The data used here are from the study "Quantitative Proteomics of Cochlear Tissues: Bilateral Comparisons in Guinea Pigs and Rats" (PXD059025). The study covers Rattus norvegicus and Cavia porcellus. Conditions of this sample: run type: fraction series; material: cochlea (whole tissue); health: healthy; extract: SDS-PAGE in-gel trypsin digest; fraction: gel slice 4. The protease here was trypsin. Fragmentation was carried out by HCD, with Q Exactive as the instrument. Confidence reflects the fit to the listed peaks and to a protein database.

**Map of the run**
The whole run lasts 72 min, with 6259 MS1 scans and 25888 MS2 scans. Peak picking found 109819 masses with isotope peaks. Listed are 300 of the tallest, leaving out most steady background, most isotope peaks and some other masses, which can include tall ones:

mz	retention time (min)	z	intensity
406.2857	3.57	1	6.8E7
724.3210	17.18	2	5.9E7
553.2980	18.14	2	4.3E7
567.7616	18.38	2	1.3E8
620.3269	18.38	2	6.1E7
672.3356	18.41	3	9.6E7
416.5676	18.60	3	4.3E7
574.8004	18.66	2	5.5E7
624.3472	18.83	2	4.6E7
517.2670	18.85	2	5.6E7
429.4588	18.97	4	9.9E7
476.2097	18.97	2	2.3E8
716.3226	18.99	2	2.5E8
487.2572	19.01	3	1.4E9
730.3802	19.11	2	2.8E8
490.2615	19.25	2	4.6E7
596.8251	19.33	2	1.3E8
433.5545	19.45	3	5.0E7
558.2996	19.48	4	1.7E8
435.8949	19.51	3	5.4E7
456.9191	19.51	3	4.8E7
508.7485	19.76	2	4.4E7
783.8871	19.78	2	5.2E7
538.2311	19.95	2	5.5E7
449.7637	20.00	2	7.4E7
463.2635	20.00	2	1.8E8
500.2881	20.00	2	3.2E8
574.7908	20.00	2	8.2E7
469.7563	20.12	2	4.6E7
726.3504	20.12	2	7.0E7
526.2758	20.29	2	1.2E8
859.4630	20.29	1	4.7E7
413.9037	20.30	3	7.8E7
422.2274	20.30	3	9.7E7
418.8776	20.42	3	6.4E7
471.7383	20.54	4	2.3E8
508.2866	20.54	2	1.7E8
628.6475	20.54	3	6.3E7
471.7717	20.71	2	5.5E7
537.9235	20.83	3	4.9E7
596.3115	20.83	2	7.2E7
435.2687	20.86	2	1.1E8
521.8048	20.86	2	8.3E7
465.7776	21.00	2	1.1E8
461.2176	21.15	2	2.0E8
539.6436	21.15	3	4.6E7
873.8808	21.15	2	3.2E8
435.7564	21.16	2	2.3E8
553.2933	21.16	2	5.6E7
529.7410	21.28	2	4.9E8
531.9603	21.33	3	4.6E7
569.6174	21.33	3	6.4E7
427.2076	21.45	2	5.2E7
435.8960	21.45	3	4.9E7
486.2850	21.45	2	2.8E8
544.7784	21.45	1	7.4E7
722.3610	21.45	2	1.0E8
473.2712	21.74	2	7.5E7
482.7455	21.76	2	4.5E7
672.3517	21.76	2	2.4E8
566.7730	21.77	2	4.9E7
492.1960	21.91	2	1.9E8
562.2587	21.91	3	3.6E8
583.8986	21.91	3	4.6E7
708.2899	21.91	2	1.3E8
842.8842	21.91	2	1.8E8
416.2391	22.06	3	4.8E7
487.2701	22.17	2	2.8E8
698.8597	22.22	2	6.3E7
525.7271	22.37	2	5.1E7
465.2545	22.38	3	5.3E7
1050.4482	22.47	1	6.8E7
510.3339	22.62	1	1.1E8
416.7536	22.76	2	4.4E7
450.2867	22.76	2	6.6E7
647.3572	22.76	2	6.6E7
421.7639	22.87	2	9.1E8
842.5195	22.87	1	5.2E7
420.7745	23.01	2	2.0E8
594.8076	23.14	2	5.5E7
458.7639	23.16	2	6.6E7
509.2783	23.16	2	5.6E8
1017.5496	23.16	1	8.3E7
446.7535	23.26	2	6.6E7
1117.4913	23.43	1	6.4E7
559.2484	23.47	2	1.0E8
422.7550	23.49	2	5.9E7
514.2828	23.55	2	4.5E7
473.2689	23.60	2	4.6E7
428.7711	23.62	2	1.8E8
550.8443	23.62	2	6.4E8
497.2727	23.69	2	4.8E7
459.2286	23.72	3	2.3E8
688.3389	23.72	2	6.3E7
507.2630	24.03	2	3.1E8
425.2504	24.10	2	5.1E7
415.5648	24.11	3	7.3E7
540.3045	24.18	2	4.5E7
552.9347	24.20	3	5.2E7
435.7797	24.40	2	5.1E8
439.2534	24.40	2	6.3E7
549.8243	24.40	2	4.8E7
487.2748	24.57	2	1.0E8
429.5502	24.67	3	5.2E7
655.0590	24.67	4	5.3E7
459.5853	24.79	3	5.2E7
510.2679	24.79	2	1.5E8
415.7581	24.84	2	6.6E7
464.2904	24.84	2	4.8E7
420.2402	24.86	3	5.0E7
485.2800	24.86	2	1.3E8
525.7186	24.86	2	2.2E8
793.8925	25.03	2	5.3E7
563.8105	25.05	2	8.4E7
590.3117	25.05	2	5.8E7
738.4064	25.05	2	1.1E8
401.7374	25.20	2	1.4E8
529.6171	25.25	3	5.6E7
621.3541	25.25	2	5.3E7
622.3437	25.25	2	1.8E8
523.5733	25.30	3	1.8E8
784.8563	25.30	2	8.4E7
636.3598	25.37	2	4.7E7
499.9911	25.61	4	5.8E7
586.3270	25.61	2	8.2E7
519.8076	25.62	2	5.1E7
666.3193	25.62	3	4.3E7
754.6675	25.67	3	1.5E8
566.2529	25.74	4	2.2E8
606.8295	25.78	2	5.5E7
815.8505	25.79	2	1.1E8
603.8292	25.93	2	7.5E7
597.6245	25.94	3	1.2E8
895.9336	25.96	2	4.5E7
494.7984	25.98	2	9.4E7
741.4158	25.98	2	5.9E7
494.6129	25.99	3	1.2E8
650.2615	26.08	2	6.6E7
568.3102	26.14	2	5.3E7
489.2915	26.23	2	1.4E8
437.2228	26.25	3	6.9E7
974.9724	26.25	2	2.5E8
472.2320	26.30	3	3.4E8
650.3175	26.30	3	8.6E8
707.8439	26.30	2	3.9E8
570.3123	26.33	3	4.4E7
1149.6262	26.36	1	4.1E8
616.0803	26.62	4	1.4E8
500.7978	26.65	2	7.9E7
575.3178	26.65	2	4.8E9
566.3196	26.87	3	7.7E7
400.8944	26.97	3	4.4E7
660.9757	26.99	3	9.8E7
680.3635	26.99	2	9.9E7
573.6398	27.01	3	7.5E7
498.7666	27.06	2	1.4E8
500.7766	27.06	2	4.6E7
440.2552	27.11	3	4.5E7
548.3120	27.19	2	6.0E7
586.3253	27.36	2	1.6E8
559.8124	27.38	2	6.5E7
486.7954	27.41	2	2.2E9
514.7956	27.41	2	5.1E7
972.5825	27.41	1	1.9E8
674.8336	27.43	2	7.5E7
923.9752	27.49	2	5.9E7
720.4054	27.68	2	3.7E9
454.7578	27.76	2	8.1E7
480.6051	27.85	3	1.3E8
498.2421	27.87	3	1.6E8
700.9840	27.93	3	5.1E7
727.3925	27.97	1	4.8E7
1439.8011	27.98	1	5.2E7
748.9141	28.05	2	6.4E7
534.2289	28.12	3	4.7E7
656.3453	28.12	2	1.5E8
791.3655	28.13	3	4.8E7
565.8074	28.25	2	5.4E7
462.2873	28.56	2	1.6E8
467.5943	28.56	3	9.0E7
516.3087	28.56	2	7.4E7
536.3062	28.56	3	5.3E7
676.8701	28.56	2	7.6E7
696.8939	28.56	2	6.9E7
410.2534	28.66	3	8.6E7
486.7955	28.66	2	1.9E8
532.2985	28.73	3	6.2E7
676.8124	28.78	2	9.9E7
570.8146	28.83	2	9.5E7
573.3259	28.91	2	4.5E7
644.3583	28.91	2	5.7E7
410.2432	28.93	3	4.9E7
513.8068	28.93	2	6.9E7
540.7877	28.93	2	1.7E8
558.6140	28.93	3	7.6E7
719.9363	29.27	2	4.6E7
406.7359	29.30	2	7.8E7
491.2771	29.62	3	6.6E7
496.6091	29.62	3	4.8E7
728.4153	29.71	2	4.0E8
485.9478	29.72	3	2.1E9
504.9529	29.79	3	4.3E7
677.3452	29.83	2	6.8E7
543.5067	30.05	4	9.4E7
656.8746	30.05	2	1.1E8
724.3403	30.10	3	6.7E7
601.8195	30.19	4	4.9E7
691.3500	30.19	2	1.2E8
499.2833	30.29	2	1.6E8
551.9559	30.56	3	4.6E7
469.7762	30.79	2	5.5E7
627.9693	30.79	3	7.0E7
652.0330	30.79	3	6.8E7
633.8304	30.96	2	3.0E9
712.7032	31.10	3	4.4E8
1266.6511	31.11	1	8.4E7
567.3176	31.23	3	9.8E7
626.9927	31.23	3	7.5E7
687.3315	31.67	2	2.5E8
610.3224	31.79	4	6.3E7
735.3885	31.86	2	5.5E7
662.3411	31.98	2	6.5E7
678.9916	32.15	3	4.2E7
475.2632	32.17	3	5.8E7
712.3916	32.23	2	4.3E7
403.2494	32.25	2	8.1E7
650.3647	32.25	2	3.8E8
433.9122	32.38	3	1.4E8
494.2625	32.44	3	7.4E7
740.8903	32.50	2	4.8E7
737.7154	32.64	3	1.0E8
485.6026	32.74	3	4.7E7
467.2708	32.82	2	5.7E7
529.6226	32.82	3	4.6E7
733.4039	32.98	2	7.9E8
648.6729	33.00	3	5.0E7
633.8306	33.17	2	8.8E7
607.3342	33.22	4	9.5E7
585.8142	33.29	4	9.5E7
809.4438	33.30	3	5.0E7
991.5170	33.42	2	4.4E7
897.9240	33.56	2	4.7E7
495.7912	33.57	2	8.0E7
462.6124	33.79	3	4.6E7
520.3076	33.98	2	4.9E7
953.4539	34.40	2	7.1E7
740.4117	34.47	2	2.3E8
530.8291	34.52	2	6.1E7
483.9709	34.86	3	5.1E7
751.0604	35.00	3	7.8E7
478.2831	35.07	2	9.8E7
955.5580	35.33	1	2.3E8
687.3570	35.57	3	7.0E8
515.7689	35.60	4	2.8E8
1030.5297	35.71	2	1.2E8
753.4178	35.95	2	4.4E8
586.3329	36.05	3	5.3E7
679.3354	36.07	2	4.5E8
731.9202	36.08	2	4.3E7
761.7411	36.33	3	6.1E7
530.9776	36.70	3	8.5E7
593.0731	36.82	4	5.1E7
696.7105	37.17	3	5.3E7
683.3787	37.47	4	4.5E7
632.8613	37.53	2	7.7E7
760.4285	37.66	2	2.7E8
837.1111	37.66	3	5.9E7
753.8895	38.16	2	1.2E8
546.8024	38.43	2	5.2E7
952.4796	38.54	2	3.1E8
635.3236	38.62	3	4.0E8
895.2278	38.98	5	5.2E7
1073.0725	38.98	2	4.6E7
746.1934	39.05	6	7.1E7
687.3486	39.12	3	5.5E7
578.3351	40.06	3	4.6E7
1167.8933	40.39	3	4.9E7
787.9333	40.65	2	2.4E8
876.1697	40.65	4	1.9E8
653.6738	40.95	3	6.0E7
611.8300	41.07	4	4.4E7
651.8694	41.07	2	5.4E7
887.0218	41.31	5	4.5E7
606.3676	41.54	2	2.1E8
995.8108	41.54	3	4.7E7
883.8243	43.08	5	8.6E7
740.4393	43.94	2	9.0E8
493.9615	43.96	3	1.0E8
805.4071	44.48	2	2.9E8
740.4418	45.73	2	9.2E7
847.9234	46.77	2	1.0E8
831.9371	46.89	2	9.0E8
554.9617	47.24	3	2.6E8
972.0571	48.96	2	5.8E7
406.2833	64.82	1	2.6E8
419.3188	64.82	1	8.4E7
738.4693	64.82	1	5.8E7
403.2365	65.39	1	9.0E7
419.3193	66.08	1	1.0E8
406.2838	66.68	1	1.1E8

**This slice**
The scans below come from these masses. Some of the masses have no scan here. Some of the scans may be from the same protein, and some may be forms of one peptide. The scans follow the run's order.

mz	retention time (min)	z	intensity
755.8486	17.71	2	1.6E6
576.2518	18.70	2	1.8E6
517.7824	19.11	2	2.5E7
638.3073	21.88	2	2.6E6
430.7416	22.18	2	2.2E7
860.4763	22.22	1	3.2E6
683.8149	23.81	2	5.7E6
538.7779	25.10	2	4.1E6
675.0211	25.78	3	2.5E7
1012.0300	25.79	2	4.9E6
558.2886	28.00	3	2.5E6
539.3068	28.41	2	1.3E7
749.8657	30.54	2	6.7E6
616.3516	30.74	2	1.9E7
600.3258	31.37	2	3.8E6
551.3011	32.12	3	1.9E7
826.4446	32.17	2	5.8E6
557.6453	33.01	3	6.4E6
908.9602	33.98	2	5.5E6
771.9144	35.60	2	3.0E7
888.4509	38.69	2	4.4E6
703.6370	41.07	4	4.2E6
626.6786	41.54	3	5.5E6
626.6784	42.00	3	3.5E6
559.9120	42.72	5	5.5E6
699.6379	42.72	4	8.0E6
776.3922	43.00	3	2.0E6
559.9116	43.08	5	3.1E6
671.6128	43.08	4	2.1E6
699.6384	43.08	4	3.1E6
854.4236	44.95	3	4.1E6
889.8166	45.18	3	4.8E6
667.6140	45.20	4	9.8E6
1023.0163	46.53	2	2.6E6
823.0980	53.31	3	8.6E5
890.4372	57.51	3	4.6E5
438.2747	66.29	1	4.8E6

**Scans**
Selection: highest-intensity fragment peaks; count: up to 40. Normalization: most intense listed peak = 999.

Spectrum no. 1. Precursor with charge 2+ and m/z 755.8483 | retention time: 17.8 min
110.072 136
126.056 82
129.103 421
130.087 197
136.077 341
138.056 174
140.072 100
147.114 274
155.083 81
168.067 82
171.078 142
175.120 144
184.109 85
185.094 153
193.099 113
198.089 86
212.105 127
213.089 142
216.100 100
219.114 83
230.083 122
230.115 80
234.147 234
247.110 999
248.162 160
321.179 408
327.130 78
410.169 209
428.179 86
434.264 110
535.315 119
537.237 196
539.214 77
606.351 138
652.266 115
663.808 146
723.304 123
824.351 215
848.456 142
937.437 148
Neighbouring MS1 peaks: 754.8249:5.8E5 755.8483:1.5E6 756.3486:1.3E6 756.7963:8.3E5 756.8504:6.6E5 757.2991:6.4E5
First choice: QTNTELTADC(cam)ETK - almost certain
Protein: T-kininogen 2 (P08932)
Marked peaks: [(129.103, "y1-H2O"), (147.114, "y1"), (824.351, "y7"), (130.087, "y1-NH3"), (537.237, "y4"), (248.162, "y2"), (937.437, "y8"), (213.089, "b2-NH3"), (212.105, "b2-H2O"), (723.304, "y6"), (652.266, "y5"), (428.179, "b4-NH3"), (230.115, "b2"), (327.130, "b3-NH3")]

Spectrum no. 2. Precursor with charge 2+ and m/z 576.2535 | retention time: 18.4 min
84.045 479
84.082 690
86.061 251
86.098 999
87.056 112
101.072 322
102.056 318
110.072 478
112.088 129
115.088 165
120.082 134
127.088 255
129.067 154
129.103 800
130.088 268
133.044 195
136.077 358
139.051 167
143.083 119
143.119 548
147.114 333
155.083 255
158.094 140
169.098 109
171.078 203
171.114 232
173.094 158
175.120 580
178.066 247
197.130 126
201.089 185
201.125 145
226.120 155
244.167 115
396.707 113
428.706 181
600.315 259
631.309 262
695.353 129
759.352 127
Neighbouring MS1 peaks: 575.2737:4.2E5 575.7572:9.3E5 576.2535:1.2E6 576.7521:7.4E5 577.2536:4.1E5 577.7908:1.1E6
First choice: C(cam)C(cam)SLPETER - highly likely
Protein: Albumin (ALB, Q6WDN9, Cavia porcellus)
Marked peaks: [(86.098, "immonium L/I"), (175.120, "y1"), (84.045, "immonium E-H2O"), (102.056, "immonium E"), (631.309, "y5"), (133.044, "a1"), (158.094, "y1-NH3"), (112.088, "immonium R-NH3")]

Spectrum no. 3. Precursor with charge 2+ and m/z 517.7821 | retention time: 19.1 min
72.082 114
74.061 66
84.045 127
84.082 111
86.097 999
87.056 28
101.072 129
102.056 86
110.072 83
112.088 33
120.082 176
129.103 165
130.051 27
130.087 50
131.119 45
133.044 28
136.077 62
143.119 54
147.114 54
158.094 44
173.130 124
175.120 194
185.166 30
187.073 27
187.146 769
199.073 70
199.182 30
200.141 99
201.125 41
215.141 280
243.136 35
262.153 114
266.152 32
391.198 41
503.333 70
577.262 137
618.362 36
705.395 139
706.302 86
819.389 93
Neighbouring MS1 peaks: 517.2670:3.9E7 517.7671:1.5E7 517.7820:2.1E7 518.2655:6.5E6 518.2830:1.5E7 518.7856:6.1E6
First choice: (ac)-SSISDTVKR - almost certain
Protein: Aldehyde dehydrogenase, dimeric NADP-preferring (Aldh3a1, P11883)
Marked peaks: [(86.097, "immonium L/I"), (175.120, "y1"), (705.395, "y6"), (72.082, "immonium V"), (84.082, "immonium K-NH3"), (102.056, "a1"), (199.073, "b2-H2O"), (503.333, "y4"), (74.061, "immonium T"), (158.094, "y1-NH3"), (618.362, "y5"), (112.088, "immonium R-NH3"), (130.051, "b1")]
Probable co-eluting peptide: TLLEGEESR, 2+, precursor 517.27. Ions: b2 215.141, y2 262.153, y3 391.198, y5 577.262, y6 706.302, y7 819.389

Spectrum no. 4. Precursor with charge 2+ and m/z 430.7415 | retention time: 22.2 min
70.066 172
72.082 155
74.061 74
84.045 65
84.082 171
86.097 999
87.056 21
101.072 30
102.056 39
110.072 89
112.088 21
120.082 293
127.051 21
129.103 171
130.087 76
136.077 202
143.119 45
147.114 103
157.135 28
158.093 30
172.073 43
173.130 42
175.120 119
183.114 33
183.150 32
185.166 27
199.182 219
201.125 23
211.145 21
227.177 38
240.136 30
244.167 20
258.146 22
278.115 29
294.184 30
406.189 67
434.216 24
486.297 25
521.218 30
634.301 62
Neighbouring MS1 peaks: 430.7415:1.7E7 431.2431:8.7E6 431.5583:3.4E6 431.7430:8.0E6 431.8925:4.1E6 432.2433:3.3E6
First choice: LILDC(cam)AR - almost certain
Protein: Transketolase (Tkt, P50137)
Marked peaks: [(86.097, "immonium L/I"), (199.182, "a2"), (175.120, "y1"), (406.189, "y3"), (634.301, "y5"), (227.177, "b2"), (158.093, "y1-NH3"), (521.218, "y4"), (112.088, "immonium R-NH3")]

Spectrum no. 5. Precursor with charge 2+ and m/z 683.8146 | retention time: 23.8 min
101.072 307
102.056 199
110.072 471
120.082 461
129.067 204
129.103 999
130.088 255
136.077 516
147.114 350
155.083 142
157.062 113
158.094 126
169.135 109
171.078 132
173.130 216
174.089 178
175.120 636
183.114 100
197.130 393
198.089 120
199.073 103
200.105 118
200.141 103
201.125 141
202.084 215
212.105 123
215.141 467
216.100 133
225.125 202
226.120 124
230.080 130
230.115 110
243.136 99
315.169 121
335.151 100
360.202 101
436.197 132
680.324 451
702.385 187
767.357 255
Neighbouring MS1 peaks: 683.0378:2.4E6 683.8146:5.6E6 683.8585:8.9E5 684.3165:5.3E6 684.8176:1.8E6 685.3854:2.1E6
First choice: ELDNQSPFTC(cam)R - almost certain
Protein: Alpha-1B-glycoprotein (A1bg, Q9EPH1)
Marked peaks: [(175.120, "y1"), (215.141, "a2"), (120.082, "immonium F"), (680.324, "y5"), (101.072, "immonium Q"), (767.357, "y6"), (225.125, "b2-H2O"), (102.056, "a1"), (436.197, "y3"), (158.094, "y1-NH3"), (335.151, "y2"), (243.136, "b2")]

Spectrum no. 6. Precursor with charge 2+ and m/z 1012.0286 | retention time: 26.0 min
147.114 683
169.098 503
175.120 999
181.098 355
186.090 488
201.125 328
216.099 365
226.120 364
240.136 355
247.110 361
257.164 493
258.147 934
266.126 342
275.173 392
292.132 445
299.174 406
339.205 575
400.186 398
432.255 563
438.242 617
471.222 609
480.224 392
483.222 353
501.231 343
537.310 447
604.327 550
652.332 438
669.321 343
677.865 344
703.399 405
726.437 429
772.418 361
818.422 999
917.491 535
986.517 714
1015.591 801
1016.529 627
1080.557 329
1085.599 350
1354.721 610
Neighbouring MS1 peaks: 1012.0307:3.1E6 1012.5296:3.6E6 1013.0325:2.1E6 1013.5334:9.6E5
First choice: LGQSDPAPLQHQVDVYQK - almost certain
Protein: Transketolase (Tkt, P50137)
Marked peaks: [(258.147, "y2-NH3"), (147.114, "y1"), (1016.529, "y8"), (438.242, "y3"), (1354.721, "y11"), (339.205, "internal-PLQ"), (604.327, "internal-PLQHQ"), (257.164, "y2-H2O"), (537.310, "y4"), (652.332, "y5"), (299.174, "b3"), (703.399, "internal-PLQHQV"), (480.224, "internal-HQVD"), (275.173, "y2"), (483.222, "b5-H2O"), (677.865, "y11++"), (669.321, "b7"), (501.231, "b5")]

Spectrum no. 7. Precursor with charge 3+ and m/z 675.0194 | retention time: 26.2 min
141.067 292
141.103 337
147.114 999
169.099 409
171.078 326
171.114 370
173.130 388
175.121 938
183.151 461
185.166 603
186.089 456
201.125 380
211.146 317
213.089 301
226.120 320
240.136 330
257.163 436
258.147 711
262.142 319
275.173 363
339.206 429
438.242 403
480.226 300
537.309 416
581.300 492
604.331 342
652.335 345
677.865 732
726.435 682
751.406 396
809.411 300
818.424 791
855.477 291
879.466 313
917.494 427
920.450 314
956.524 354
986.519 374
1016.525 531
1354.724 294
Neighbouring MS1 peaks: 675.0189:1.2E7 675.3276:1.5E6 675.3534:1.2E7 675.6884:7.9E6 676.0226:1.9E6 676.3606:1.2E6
The same neutral mass as scan 6, at another charge and at about the same time. Recurring here: scan 6's y1, y2, y3, y4, y5, y8, y11 and y11++.
First choice: LGQSDPAPLQHQVDVYQK - almost certain
Protein: Transketolase (Tkt, P50137)
Marked peaks: [(147.114, "y1"), (677.865, "y11++"), (258.147, "y2-NH3"), (1016.525, "y8"), (257.163, "y2-H2O"), (339.206, "internal-PLQ"), (537.309, "y4"), (438.242, "y3"), (751.406, "y6"), (171.114, "b2"), (275.173, "y2"), (652.335, "y5"), (879.466, "b9"), (480.226, "internal-HQVD"), (1354.724, "y11")]

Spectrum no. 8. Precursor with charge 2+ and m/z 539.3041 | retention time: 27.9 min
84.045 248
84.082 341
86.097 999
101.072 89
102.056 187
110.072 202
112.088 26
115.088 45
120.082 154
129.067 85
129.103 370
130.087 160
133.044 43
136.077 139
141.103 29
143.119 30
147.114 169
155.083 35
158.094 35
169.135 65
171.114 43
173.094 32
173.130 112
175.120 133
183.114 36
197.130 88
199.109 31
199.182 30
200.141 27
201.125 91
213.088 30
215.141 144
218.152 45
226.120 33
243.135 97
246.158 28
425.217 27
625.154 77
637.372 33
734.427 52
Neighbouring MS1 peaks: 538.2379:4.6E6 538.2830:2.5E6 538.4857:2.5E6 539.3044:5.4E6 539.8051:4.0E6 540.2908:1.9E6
First choice: LETPVLSYR - almost certain
Protein: Alpha-1B-glycoprotein (A1bg, Q9EPH1)
Marked peaks: [(86.097, "immonium L/I"), (84.045, "immonium E-H2O"), (102.056, "immonium E"), (215.141, "a2"), (136.077, "immonium Y"), (175.120, "y1"), (243.135, "b2"), (734.427, "y6"), (158.094, "y1-NH3"), (637.372, "y5"), (425.217, "y3"), (112.088, "immonium R-NH3")]

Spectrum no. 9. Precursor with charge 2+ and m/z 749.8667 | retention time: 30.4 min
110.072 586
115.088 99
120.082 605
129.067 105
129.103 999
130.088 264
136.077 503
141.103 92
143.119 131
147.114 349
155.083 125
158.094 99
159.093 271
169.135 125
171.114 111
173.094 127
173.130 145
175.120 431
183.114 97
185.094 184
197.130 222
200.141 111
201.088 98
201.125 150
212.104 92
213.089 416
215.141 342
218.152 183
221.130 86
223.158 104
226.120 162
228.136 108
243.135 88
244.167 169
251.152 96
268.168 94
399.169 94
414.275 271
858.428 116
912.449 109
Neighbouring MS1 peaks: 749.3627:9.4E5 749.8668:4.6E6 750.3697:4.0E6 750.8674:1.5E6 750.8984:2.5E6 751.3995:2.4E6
First choice: ELPDWAEDEPVAK - highly likely
Protein: Aldehyde dehydrogenase, dimeric NADP-preferring (Aldh3a1, P11883)
Marked peaks: [(129.103, "y1-H2O"), (147.114, "y1"), (215.141, "a2"), (414.275, "y4"), (159.093, "immonium W"), (130.088, "y1-NH3"), (218.152, "y2"), (201.125, "y2-NH3"), (858.428, "y8"), (200.141, "y2-H2O"), (268.168, "internal-PVA"), (399.169, "internal-PDW"), (243.135, "b2")]

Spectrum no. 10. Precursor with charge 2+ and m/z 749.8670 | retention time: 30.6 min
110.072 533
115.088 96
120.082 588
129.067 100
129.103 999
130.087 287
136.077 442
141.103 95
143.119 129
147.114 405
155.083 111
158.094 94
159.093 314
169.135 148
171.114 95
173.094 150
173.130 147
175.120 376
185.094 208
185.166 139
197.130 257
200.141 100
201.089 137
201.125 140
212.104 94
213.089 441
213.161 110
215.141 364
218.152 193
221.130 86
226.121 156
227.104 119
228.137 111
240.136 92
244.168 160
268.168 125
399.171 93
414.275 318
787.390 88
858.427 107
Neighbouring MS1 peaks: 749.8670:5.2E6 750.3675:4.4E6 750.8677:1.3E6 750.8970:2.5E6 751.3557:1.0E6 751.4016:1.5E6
Same precursor as scan 9 and at about the same time. The peaks in common include that scan's y1, y2, y4 and y8.
First choice: ELPDWAEDEPVAK - highly likely
Protein: Aldehyde dehydrogenase, dimeric NADP-preferring (Aldh3a1, P11883)
Marked peaks: [(129.103, "y1-H2O"), (147.114, "y1"), (215.141, "a2"), (414.275, "y4"), (159.093, "immonium W"), (130.087, "y1-NH3"), (218.152, "y2"), (201.125, "y2-NH3"), (268.168, "internal-PVA"), (858.427, "y8"), (200.141, "y2-H2O"), (399.171, "internal-PDW"), (787.390, "y7")]

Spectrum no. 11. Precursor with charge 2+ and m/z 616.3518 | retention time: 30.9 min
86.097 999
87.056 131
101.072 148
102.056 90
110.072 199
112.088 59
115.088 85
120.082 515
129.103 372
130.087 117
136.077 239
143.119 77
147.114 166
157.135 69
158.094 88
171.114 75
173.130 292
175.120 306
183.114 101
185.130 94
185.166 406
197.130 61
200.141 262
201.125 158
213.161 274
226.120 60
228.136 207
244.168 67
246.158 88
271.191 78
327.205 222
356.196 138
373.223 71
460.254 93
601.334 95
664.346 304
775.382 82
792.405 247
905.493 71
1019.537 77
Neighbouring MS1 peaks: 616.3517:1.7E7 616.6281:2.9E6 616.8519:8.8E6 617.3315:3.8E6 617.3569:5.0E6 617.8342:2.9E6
First choice: VLNIQGFSPTR - almost certain
Protein: Alpha-1B-glycoprotein (A1bg, Q9EPH1)
Marked peaks: [(86.097, "immonium L/I"), (120.082, "immonium F"), (185.166, "a2"), (175.120, "y1"), (664.346, "y6"), (213.161, "b2"), (200.141, "internal-LN-CO"), (792.405, "y7"), (327.205, "b3"), (228.136, "internal-LN"), (101.072, "immonium Q"), (356.196, "y3-NH3"), (87.056, "immonium N"), (460.254, "y4"), (158.094, "y1-NH3"), (775.382, "y7-NH3"), (1019.537, "y9"), (373.223, "y3"), (905.493, "y8"), (112.088, "immonium R-NH3")]

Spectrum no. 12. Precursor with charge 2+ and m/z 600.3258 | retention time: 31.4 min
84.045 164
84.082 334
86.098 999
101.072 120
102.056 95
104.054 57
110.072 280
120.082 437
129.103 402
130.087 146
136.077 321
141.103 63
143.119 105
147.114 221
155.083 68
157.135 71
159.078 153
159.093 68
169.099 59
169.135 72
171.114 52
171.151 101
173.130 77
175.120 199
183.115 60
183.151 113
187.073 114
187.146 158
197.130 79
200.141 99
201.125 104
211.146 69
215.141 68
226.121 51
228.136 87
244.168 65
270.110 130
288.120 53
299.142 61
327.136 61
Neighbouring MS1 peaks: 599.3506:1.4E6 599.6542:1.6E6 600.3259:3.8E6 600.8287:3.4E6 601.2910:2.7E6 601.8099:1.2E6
First choice: DATIYYVNLK - highly likely
Protein: Alpha-1B-glycoprotein (A1bg, Q9EPH1)
Marked peaks: [(86.098, "immonium L/I"), (129.103, "y1-H2O"), (84.082, "immonium K-NH3"), (136.077, "immonium Y"), (147.114, "y1"), (159.078, "a2"), (130.087, "y1-NH3"), (270.110, "b3-H2O"), (187.073, "b2"), (288.120, "b3")]

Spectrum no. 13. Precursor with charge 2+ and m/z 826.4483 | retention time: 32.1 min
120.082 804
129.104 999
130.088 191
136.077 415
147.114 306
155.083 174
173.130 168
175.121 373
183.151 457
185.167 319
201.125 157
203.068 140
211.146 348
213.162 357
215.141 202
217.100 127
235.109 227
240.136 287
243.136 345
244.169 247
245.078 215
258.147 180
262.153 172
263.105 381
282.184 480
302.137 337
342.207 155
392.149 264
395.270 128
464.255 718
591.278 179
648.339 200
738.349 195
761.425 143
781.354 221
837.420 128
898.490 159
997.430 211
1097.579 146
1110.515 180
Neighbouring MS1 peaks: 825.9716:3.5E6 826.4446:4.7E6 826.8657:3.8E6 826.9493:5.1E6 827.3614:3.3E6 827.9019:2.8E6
First choice: EKPLALYVFSNNEK - highly likely
Protein: Aldehyde dehydrogenase, dimeric NADP-preferring (Aldh3a1, P11883)
Marked peaks: [(129.104, "y1-H2O"), (120.082, "immonium F"), (282.184, "internal-PLA"), (136.077, "immonium Y"), (147.114, "y1"), (240.136, "b2-H2O"), (738.349, "y6"), (130.088, "y1-NH3"), (258.147, "b2"), (591.278, "y5"), (837.420, "y7"), (395.270, "internal-PLAL")]

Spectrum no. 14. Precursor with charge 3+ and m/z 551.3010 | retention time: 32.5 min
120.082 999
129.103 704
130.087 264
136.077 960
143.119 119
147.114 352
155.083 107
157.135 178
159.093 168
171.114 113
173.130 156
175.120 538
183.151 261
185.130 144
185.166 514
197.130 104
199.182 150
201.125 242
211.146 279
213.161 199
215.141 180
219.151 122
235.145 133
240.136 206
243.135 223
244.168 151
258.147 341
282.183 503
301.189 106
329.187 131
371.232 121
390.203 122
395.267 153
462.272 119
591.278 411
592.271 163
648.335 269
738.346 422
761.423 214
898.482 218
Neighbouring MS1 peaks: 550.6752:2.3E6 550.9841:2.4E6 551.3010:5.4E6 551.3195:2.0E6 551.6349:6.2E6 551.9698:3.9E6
The same neutral mass as scan 13, in a different charge state and at about the same time. Shared peaks include that scan's b2, y1, y5 and y6.
First choice: EKPLALYVFSNNEK - highly likely
Protein: Aldehyde dehydrogenase, dimeric NADP-preferring (Aldh3a1, P11883)
Marked peaks: [(120.082, "immonium F"), (136.077, "immonium Y"), (129.103, "y1-H2O"), (282.183, "internal-PLA"), (738.346, "y6"), (591.278, "y5"), (147.114, "y1"), (258.147, "b2"), (130.087, "y1-NH3"), (240.136, "b2-H2O"), (395.267, "internal-PLAL"), (390.203, "y3")]
Probable co-eluting peptide: LVLEVAQHLGESTVR, 3+, precursor 550.98. Ions: y1 175.120, b2 213.161, y4 462.272, y6 648.335, y7 761.423, y8 898.482

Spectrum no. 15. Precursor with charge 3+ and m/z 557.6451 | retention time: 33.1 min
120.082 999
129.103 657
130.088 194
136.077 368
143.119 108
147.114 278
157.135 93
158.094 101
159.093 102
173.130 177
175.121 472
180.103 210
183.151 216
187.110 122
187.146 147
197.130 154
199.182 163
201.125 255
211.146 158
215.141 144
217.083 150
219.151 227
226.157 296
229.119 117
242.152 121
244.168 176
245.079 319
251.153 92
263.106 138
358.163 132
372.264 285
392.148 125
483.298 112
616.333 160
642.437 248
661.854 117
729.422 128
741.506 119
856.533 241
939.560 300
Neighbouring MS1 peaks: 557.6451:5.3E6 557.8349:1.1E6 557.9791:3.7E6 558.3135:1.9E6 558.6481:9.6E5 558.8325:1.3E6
First choice: VFDELQPLIDEPKK - highly likely
Protein: Albumin (ALB, Q6WDN9, Cavia porcellus)
Marked peaks: [(120.082, "immonium F"), (129.103, "y1-H2O"), (939.560, "y8"), (372.264, "y3"), (147.114, "y1"), (219.151, "a2"), (130.088, "y1-NH3"), (616.333, "y5"), (358.163, "internal-DEL"), (729.422, "y6"), (392.148, "internal-FDE"), (242.152, "y4-H2O++"), (483.298, "y4-H2O")]

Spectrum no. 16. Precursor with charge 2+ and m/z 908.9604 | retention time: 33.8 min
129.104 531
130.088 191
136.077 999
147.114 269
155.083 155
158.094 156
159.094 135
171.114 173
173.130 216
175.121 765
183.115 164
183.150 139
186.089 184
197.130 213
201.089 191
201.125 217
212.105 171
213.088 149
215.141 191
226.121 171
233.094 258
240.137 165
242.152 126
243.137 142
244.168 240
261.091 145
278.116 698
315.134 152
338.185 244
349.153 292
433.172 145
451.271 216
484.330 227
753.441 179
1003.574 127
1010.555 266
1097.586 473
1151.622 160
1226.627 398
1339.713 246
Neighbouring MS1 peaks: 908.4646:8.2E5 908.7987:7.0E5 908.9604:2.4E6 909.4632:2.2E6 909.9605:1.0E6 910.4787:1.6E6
First choice: YNAELESGNQFLLYR - almost certain
Protein: T-kininogen 2 (P08932)
Marked peaks: [(136.077, "immonium Y"), (175.121, "y1"), (278.116, "b2"), (1097.586, "y9"), (1226.627, "y10"), (349.153, "b3"), (1010.555, "y8"), (1339.713, "y11"), (338.185, "y2"), (451.271, "y3"), (201.089, "internal-AE"), (215.141, "internal-EL-CO"), (186.089, "internal-NA"), (158.094, "y1-NH3"), (315.134, "internal-NAE"), (261.091, "b2-NH3"), (243.137, "internal-EL")]

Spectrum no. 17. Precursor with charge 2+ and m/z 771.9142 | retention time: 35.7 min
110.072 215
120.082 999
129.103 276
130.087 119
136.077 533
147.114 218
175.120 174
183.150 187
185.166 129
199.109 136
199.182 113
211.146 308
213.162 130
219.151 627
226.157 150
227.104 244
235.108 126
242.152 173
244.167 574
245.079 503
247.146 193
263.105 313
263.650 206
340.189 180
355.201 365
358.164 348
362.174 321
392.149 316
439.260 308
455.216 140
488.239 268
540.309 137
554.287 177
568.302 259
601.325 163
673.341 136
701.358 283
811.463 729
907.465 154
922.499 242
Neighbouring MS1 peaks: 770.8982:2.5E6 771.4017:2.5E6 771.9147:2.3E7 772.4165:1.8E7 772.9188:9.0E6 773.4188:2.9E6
Against scan 15, this peptide measures about 128.10 Da lighter. Shared peaks include that scan's y1. Moved by the same mass: scan 15's y3 to 244.167 (y2 here), y5 to 488.239 (y4 here), y6 to 601.325 (y5 here), y8 to 811.463 (y7 here).
First choice: VFDELQPLIDEPK - almost certain
Protein: Albumin (ALB, Q6WDN9, Cavia porcellus)
Marked peaks: [(120.082, "immonium F"), (811.463, "y7"), (219.151, "a2"), (244.167, "y2"), (245.079, "internal-DE"), (355.201, "y3-H2O"), (358.164, "internal-DEL"), (362.174, "b3"), (392.149, "internal-FDE"), (263.105, "internal-FD"), (439.260, "internal-PLID"), (211.146, "internal-PL"), (129.103, "y1-H2O"), (488.239, "y4"), (568.302, "internal-PLIDE"), (227.104, "internal-EP"), (922.499, "y8-NH3"), (147.114, "y1"), (247.146, "b2"), (183.150, "internal-PL-CO"), (242.152, "internal-LQ"), (601.325, "y5"), (226.157, "y2-H2O"), (455.216, "internal-IDEP"), (199.109, "internal-EP-CO"), (235.108, "internal-FD-CO"), (130.087, "y1-NH3")]

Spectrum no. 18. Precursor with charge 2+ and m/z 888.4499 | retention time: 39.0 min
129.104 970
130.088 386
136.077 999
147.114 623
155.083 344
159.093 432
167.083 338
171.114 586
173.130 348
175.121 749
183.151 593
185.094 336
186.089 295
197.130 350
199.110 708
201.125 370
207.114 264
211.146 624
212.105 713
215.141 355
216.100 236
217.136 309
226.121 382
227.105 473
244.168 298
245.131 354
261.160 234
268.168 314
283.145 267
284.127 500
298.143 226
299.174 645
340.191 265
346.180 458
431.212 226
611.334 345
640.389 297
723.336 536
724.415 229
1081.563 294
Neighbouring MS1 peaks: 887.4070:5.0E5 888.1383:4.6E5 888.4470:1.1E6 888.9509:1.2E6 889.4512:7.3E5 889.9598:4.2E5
First choice: TPFWMASTTSTSAFLK - about even
Protein: Alpha-1B-glycoprotein (A1bg, Q9EPH1), if the peptide is right
Marked peaks: [(129.104, "y1-H2O"), (199.110, "b2"), (147.114, "y1"), (171.114, "a2"), (346.180, "b3"), (159.093, "immonium W"), (130.088, "y1-NH3")]

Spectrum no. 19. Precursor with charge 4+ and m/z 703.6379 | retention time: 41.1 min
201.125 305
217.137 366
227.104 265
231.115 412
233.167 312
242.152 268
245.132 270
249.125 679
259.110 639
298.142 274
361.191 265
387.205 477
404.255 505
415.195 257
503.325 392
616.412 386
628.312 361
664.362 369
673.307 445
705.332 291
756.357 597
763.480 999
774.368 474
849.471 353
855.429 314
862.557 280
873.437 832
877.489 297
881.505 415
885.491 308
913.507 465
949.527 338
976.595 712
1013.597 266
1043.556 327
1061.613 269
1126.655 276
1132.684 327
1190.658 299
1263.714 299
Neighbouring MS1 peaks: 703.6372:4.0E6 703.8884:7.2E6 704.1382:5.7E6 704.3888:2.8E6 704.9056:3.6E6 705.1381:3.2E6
First choice: SKDDQVTVIGAGVTLHEALAAAEM(ox)LKK - highly likely
Protein: Transketolase (Tkt, P50137)
Marked peaks: [(873.437, "b8"), (756.357, "b7-H2O"), (774.368, "b7"), (913.507, "y18++"), (881.505, "y18-CH4SO++"), (664.362, "y12++"), (849.471, "y16++"), (1043.556, "b10"), (855.429, "b8-H2O"), (1190.658, "y11"), (1263.714, "y12-CH4SO"), (877.489, "y8"), (1126.655, "y11-CH4SO"), (1061.613, "y10"), (242.152, "internal-IGA")]

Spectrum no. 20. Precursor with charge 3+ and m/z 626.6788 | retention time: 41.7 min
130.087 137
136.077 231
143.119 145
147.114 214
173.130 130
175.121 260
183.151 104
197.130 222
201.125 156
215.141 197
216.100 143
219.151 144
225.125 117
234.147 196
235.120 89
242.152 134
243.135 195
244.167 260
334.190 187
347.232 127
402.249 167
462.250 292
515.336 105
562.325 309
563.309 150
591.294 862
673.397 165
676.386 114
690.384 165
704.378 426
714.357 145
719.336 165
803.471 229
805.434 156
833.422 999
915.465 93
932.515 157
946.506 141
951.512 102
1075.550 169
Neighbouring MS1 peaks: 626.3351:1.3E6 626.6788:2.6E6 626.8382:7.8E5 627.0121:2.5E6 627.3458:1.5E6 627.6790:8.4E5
First choice: unassigned

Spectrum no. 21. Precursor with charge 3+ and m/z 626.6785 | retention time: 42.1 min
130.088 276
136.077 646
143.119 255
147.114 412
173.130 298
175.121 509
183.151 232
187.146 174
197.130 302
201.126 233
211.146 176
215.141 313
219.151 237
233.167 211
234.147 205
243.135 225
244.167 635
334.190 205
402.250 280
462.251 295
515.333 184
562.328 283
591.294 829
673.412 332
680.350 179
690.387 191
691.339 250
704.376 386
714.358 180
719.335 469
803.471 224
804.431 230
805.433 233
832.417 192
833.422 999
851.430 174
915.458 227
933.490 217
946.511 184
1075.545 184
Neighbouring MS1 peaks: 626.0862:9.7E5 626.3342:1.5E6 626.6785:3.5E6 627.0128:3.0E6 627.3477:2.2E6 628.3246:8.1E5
First choice: unassigned

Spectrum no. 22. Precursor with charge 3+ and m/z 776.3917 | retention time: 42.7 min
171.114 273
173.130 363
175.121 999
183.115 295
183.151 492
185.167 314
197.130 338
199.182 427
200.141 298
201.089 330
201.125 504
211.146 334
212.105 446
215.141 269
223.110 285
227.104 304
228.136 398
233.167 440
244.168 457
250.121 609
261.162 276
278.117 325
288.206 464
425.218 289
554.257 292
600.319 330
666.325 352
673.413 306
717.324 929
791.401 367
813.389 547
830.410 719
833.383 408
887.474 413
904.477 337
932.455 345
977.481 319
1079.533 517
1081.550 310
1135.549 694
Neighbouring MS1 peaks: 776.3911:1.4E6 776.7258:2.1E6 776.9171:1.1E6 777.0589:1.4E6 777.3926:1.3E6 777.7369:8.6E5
First choice: (cam)-NFAEAKDVFLGTFLYEYSR - less likely; or NFAE(cam)AKDVFLGTFLYEYSR - less likely; or NFAEAKD(cam)VFLGTFLYEYSR - less likely; or NFAEAK(cam)DVFLGTFLYEYSR - less likely
These differ only in where the modification sits.
Protein: Albumin (ALB, Q6WDN9, Cavia porcellus), if the peptide is right
Marked peaks (first sequence): [(175.121, "y1"), (717.324, "y5"), (830.410, "y6"), (1135.549, "y9"), (813.389, "y6-NH3"), (1079.533, "b9"), (833.383, "b7"), (932.455, "b8"), (977.481, "y7"), (554.257, "y4"), (425.218, "y3")]

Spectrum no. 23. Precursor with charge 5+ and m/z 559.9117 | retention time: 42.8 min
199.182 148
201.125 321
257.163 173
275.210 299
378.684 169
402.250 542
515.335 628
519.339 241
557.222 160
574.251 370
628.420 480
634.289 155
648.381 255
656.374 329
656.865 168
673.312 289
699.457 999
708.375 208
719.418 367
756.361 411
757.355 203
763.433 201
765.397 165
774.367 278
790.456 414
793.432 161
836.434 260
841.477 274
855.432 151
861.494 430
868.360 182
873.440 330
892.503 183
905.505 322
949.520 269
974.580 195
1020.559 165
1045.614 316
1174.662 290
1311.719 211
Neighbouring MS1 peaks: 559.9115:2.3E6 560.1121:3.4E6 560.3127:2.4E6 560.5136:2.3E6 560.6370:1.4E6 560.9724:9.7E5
Against scan 19, this peptide measures about 16.00 Da lighter. The peaks in common include scan 19's b7 and b8. Shifted by that mass, divided by the ion's charge: scan 19's y8 to 861.494, y10 to 1045.614, y11 to 1174.662, y16++ to 841.477, y18++ to 905.505.
First choice: SKDDQVTVIGAGVTLHEALAAAEMLKK - almost certain
Protein: Transketolase (Tkt, P50137)
Marked peaks: [(861.494, "y8"), (790.456, "y7"), (756.361, "b7-H2O"), (574.251, "b5"), (719.418, "y6"), (873.440, "b8"), (905.505, "y18++"), (201.125, "internal-VT"), (1045.614, "y10"), (275.210, "y2"), (1174.662, "y11"), (774.367, "b7"), (841.477, "y16++"), (648.381, "y5"), (519.339, "y4"), (1311.719, "y12"), (763.433, "y14++"), (974.580, "y9"), (378.684, "b7-H2O++"), (557.222, "b5-NH3"), (855.432, "b8-H2O")]

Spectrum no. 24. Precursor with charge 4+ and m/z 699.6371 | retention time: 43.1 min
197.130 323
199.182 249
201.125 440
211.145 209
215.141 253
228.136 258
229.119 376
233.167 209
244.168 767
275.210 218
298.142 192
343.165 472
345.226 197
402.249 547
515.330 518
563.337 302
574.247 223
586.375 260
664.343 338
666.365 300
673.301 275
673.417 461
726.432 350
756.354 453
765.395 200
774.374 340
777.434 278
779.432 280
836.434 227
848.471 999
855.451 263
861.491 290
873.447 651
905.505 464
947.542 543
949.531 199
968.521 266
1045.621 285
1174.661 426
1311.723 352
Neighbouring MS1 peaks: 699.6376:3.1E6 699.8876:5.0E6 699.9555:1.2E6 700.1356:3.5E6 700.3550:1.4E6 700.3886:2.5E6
Same neutral mass as scan 23, in a different charge state and at about the same time. Shared peaks include scan 23's b7, b8, y2, y8, y10, y11, y12 and y18++.
First choice: SKDDQVTVIGAGVTLHEALAAAEMLKK - highly likely
Protein: Transketolase (Tkt, P50137)
Marked peaks: [(873.447, "b8"), (343.165, "internal-DQV"), (905.505, "y18++"), (756.354, "b7-H2O"), (1174.661, "y11"), (1311.723, "y12"), (774.374, "b7"), (861.491, "y8"), (1045.621, "y10"), (968.521, "b9-H2O"), (228.136, "internal-AGV"), (574.247, "b5"), (275.210, "y2")]

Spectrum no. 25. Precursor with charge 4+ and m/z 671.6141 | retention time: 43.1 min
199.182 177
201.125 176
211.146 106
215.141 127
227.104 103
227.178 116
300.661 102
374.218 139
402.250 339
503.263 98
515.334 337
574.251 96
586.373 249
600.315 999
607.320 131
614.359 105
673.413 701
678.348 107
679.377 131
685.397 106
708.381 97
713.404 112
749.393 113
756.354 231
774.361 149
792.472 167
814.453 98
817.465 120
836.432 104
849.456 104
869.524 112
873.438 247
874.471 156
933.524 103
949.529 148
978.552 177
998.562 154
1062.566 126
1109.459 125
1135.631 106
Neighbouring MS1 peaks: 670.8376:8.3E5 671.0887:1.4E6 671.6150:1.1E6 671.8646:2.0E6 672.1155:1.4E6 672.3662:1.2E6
Compared with scan 19, this peptide measures about 128.10 Da lighter. Recurring here: scan 19's b7 and b8. Shifted by that mass, divided by the ion's charge: scan 19's y8 to 749.393 (y7 here), y10 to 933.524 (y9 here), y11 to 1062.566 (y10 here), y12++ to 600.315 (y11++ here), y18++ to 849.456 (y17++ here).
First choice: SKDDQVTVIGAGVTLHEALAAAEM(ox)LK - highly likely
Protein: Transketolase (Tkt, P50137)
Marked peaks: [(600.315, "y11++"), (873.438, "b8"), (756.354, "b7-H2O"), (998.562, "y10-CH4SO"), (774.361, "b7"), (607.320, "y5"), (1062.566, "y10"), (749.393, "y7"), (678.348, "y6"), (685.397, "y7-CH4SO"), (614.359, "y6-CH4SO"), (849.456, "y17++"), (933.524, "y9"), (574.251, "b5")]

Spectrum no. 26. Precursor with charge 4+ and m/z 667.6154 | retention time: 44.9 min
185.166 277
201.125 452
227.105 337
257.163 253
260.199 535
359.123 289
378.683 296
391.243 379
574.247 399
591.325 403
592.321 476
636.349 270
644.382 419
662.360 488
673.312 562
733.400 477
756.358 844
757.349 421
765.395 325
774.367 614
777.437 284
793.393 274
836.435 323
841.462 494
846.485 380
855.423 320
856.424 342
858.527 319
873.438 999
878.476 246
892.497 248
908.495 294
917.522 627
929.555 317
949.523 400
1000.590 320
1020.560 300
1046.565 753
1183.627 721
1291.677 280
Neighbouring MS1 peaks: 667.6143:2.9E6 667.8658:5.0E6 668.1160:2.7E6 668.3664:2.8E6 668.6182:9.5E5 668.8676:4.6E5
Relative to scan 25, the neutral mass is about 15.99 Da lighter. Recurring here: that scan's b5, b7 and b8. Shifted by that mass: that scan's y5 to 591.325, y6 to 662.360, y7 to 733.400, y9 to 917.522, y10 to 1046.565.
First choice: SKDDQVTVIGAGVTLHEALAAAEMLK - almost certain
Protein: Transketolase (Tkt, P50137)
Marked peaks: [(873.438, "b8"), (756.358, "b7-H2O"), (1046.565, "y10"), (1183.627, "y11"), (917.522, "y9"), (774.367, "b7"), (673.312, "b6"), (260.199, "y2"), (841.462, "y17++"), (662.360, "y6"), (733.400, "y7"), (592.321, "y11++"), (201.125, "internal-VT"), (757.349, "b7-NH3"), (591.325, "y5"), (574.247, "b5"), (846.485, "y8"), (391.243, "y3"), (856.424, "b8-NH3"), (855.423, "b8-H2O"), (378.683, "b7-H2O++"), (359.123, "internal-DDQ"), (777.437, "y15++")]

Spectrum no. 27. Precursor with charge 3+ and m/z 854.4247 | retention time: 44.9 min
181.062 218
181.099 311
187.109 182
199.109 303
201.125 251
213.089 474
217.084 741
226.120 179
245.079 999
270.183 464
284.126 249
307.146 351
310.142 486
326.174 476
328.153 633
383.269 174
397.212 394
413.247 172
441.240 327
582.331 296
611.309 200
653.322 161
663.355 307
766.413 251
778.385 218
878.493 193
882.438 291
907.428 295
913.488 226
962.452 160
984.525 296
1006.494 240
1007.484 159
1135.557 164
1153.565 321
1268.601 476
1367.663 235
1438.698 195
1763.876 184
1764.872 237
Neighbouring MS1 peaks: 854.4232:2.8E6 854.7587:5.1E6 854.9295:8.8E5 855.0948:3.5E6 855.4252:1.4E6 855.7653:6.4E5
First choice: DELPTELPDLAVDFVEDKEVC(cam)K - almost certain
Protein: Albumin (ALB, Q6WDN9, Cavia porcellus)
Marked peaks: [(245.079, "b2"), (217.084, "a2"), (328.153, "internal-PTE"), (310.142, "internal-PTE-H2O"), (326.174, "internal-LPD"), (1268.601, "y10"), (213.089, "internal-PD"), (397.212, "internal-PDLA"), (307.146, "y2"), (441.240, "internal-ELPT"), (1153.565, "y9"), (181.099, "internal-PT-H2O"), (663.355, "y5"), (199.109, "internal-PT"), (907.428, "y7"), (882.438, "y15++"), (1006.494, "y8"), (1764.872, "y15 isotope"), (1367.663, "y11"), (778.385, "y6"), (611.309, "internal-PDLAVD"), (1438.698, "y12"), (1763.876, "y15"), (1135.557, "y9-H2O"), (653.322, "internal-PTELPD")]

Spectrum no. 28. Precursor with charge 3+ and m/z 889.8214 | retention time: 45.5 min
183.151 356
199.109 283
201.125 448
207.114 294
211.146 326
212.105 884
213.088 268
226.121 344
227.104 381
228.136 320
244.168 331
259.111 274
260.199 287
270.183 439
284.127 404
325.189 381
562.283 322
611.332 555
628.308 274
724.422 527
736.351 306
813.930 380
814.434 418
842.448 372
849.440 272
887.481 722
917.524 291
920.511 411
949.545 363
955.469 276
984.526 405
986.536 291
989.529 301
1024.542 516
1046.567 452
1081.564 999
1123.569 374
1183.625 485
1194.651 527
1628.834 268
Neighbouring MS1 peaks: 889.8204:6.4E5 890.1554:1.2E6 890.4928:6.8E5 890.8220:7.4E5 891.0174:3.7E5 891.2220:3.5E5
Same neutral mass as scan 26, in a different charge state. The peaks in common include that scan's y2, y9, y10 and y11.
First choice: SKDDQVTVIGAGVTLHEALAAAEMLK - about even
Protein: Transketolase (Tkt, P50137), if the peptide is right
Marked peaks: [(1183.625, "y11"), (1046.567, "y10"), (989.529, "y20-NH3++"), (917.524, "y9"), (260.199, "y2"), (199.109, "b2-NH3")]

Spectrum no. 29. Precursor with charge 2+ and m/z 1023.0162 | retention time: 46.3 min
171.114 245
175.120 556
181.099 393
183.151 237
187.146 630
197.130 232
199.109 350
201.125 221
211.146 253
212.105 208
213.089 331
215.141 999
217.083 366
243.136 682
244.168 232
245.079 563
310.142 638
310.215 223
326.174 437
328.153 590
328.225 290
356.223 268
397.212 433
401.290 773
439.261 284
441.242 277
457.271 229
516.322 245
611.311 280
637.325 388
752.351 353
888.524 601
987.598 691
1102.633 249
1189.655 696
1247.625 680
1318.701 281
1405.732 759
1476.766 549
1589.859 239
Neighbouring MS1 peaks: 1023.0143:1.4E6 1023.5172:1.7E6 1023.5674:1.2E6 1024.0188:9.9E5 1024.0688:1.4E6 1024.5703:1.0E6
Against scan 27, this peptide measures about 516.23 Da lighter. The peaks in common include scan 27's b2. Shifted by that mass: scan 27's y9 to 637.325 (y5 here), y10 to 752.351 (y6 here), y15 to 1247.625 (y11 here).
First choice: DELPTELPDLAVDFVEDK - about even
Protein: Albumin (ALB, Q6WDN9, Cavia porcellus), if the peptide is right
Marked peaks: [(1247.625, "y11"), (245.079, "b2"), (637.325, "y5"), (217.083, "a2"), (752.351, "y6")]

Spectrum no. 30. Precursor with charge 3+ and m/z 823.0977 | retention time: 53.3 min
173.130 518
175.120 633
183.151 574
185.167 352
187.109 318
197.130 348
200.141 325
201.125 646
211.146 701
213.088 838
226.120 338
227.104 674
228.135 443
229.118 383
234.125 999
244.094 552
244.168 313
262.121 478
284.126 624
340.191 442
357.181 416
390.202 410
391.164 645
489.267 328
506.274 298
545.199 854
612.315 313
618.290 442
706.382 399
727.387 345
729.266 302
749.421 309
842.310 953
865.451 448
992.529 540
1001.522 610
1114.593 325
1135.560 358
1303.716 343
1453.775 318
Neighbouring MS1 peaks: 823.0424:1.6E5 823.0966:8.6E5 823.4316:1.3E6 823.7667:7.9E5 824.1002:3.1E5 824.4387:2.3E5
First choice: NFENLIPDAPELIHDFLVNEK - highly likely
Protein: Coatomer subunit beta (Copb1, P23514)
Marked peaks: [(234.125, "a2"), (391.164, "b3"), (284.126, "internal-PDA"), (1001.522, "y8"), (262.121, "b2"), (618.290, "b5"), (340.191, "internal-PEL"), (357.181, "internal-ENL"), (390.202, "y3"), (727.387, "y12++"), (489.267, "y4"), (1114.593, "y9"), (1453.775, "y12"), (749.421, "y6")]

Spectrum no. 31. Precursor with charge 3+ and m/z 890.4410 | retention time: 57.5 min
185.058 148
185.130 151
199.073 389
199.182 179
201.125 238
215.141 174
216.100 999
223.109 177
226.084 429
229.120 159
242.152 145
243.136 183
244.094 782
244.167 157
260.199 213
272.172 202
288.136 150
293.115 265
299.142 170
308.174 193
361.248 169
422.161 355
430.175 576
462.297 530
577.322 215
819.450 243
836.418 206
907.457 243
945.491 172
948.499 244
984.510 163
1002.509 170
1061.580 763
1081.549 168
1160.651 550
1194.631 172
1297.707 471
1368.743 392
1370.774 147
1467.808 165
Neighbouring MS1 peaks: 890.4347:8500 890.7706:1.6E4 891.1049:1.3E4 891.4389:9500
First choice: NEWTSYYEEVAHVLEELDTTIK - almost certain
Protein: Aldehyde dehydrogenase, dimeric NADP-preferring (Aldh3a1, P11883)
Marked peaks: [(216.100, "a2"), (244.094, "b2"), (1061.580, "y9"), (430.175, "b3"), (1160.651, "y10"), (462.297, "y4"), (1297.707, "y11"), (226.084, "b2-H2O"), (1368.743, "y12"), (422.161, "internal-YEE"), (293.115, "internal-YE"), (948.499, "y8"), (819.450, "y7"), (201.125, "internal-EV-CO"), (577.322, "y5"), (260.199, "y2"), (308.174, "internal-VAH"), (243.136, "internal-LE"), (215.141, "internal-TI"), (361.248, "y3"), (1467.808, "y13"), (229.120, "internal-EV"), (288.136, "internal-WT")]

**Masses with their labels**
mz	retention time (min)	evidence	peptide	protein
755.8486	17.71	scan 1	QTNTELTADC(cam)ETK	T-kininogen 2 (P08932)
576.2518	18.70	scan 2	C(cam)C(cam)SLPETER	ALB
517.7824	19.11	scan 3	(ac)-SSISDTVKR	Aldh3a1
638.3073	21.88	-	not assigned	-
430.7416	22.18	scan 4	LILDC(cam)AR	Tkt
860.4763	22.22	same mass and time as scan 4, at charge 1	LILDC(cam)AR	Tkt
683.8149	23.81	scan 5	ELDNQSPFTC(cam)R	A1bg
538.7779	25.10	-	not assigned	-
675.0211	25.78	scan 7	LGQSDPAPLQHQVDVYQK	Tkt
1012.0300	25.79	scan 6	LGQSDPAPLQHQVDVYQK	Tkt
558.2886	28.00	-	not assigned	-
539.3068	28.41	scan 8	LETPVLSYR	A1bg
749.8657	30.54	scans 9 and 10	ELPDWAEDEPVAK	Aldh3a1
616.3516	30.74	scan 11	VLNIQGFSPTR	A1bg
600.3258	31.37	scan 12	DATIYYVNLK	A1bg
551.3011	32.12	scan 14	EKPLALYVFSNNEK	Aldh3a1
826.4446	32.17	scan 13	EKPLALYVFSNNEK	Aldh3a1
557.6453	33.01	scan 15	VFDELQPLIDEPKK	ALB
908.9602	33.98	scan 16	YNAELESGNQFLLYR	T-kininogen 2 (P08932)
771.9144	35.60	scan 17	VFDELQPLIDEPK	ALB
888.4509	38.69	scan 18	TPFWMASTTSTSAFLK (uncertain)	A1bg, if the peptide is right
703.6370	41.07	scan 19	SKDDQVTVIGAGVTLHEALAAAEM(ox)LKK	Tkt
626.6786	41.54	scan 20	not assigned	-
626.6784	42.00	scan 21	not assigned	-
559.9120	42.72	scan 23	SKDDQVTVIGAGVTLHEALAAAEMLKK	Tkt
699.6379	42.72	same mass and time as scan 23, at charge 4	SKDDQVTVIGAGVTLHEALAAAEMLKK	Tkt
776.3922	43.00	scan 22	(cam)-NFAEAKDVFLGTFLYEYSR (only a guess)	ALB, if the peptide is right
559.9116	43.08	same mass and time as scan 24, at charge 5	SKDDQVTVIGAGVTLHEALAAAEMLKK	Tkt
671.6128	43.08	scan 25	SKDDQVTVIGAGVTLHEALAAAEM(ox)LK	Tkt
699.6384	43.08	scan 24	SKDDQVTVIGAGVTLHEALAAAEMLKK	Tkt
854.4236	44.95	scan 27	DELPTELPDLAVDFVEDKEVC(cam)K	ALB
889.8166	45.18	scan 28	SKDDQVTVIGAGVTLHEALAAAEMLK (uncertain)	Tkt, if the peptide is right
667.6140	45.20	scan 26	SKDDQVTVIGAGVTLHEALAAAEMLK	Tkt
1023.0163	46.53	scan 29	DELPTELPDLAVDFVEDK (uncertain)	ALB, if the peptide is right
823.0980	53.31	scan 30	NFENLIPDAPELIHDFLVNEK	Copb1
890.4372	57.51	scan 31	NEWTSYYEEVAHVLEELDTTIK	Aldh3a1
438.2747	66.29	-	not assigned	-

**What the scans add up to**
- Scans 1 and 16: 2 peptides of T-kininogen 2 (P08932). These scans cover residues 44-58 and 330-342 of its 430 residues.
- Scans 2, 15, 17 and 27: 4 peptides of Albumin (ALB, Q6WDN9, Cavia porcellus). These scans cover residues 320-341, 397-410 and 461-469 of its 608 residues. Scans 22 and 29 may belong here too.
- Scans 3, 9, 10, 13, 14 and 31: 4 peptides of Aldehyde dehydrogenase, dimeric NADP-preferring (Aldh3a1, P11883). These scans cover residues 2-10, 55-89 and 359-372 of its 453 residues.
- Scans 4, 6, 7, 19, 23, 24, 25 and 26: 4 peptides of Transketolase (Tkt, P50137). These scans cover residues 187-204, 498-524 and 544-550 of its 623 residues. Scan 28 may belong here too.
- Scans 5, 8, 11 and 12: 4 peptides of Alpha-1B-glycoprotein (A1bg, Q9EPH1). These scans cover residues 72-80 and 262-293 of its 513 residues. Scan 18 may belong here too.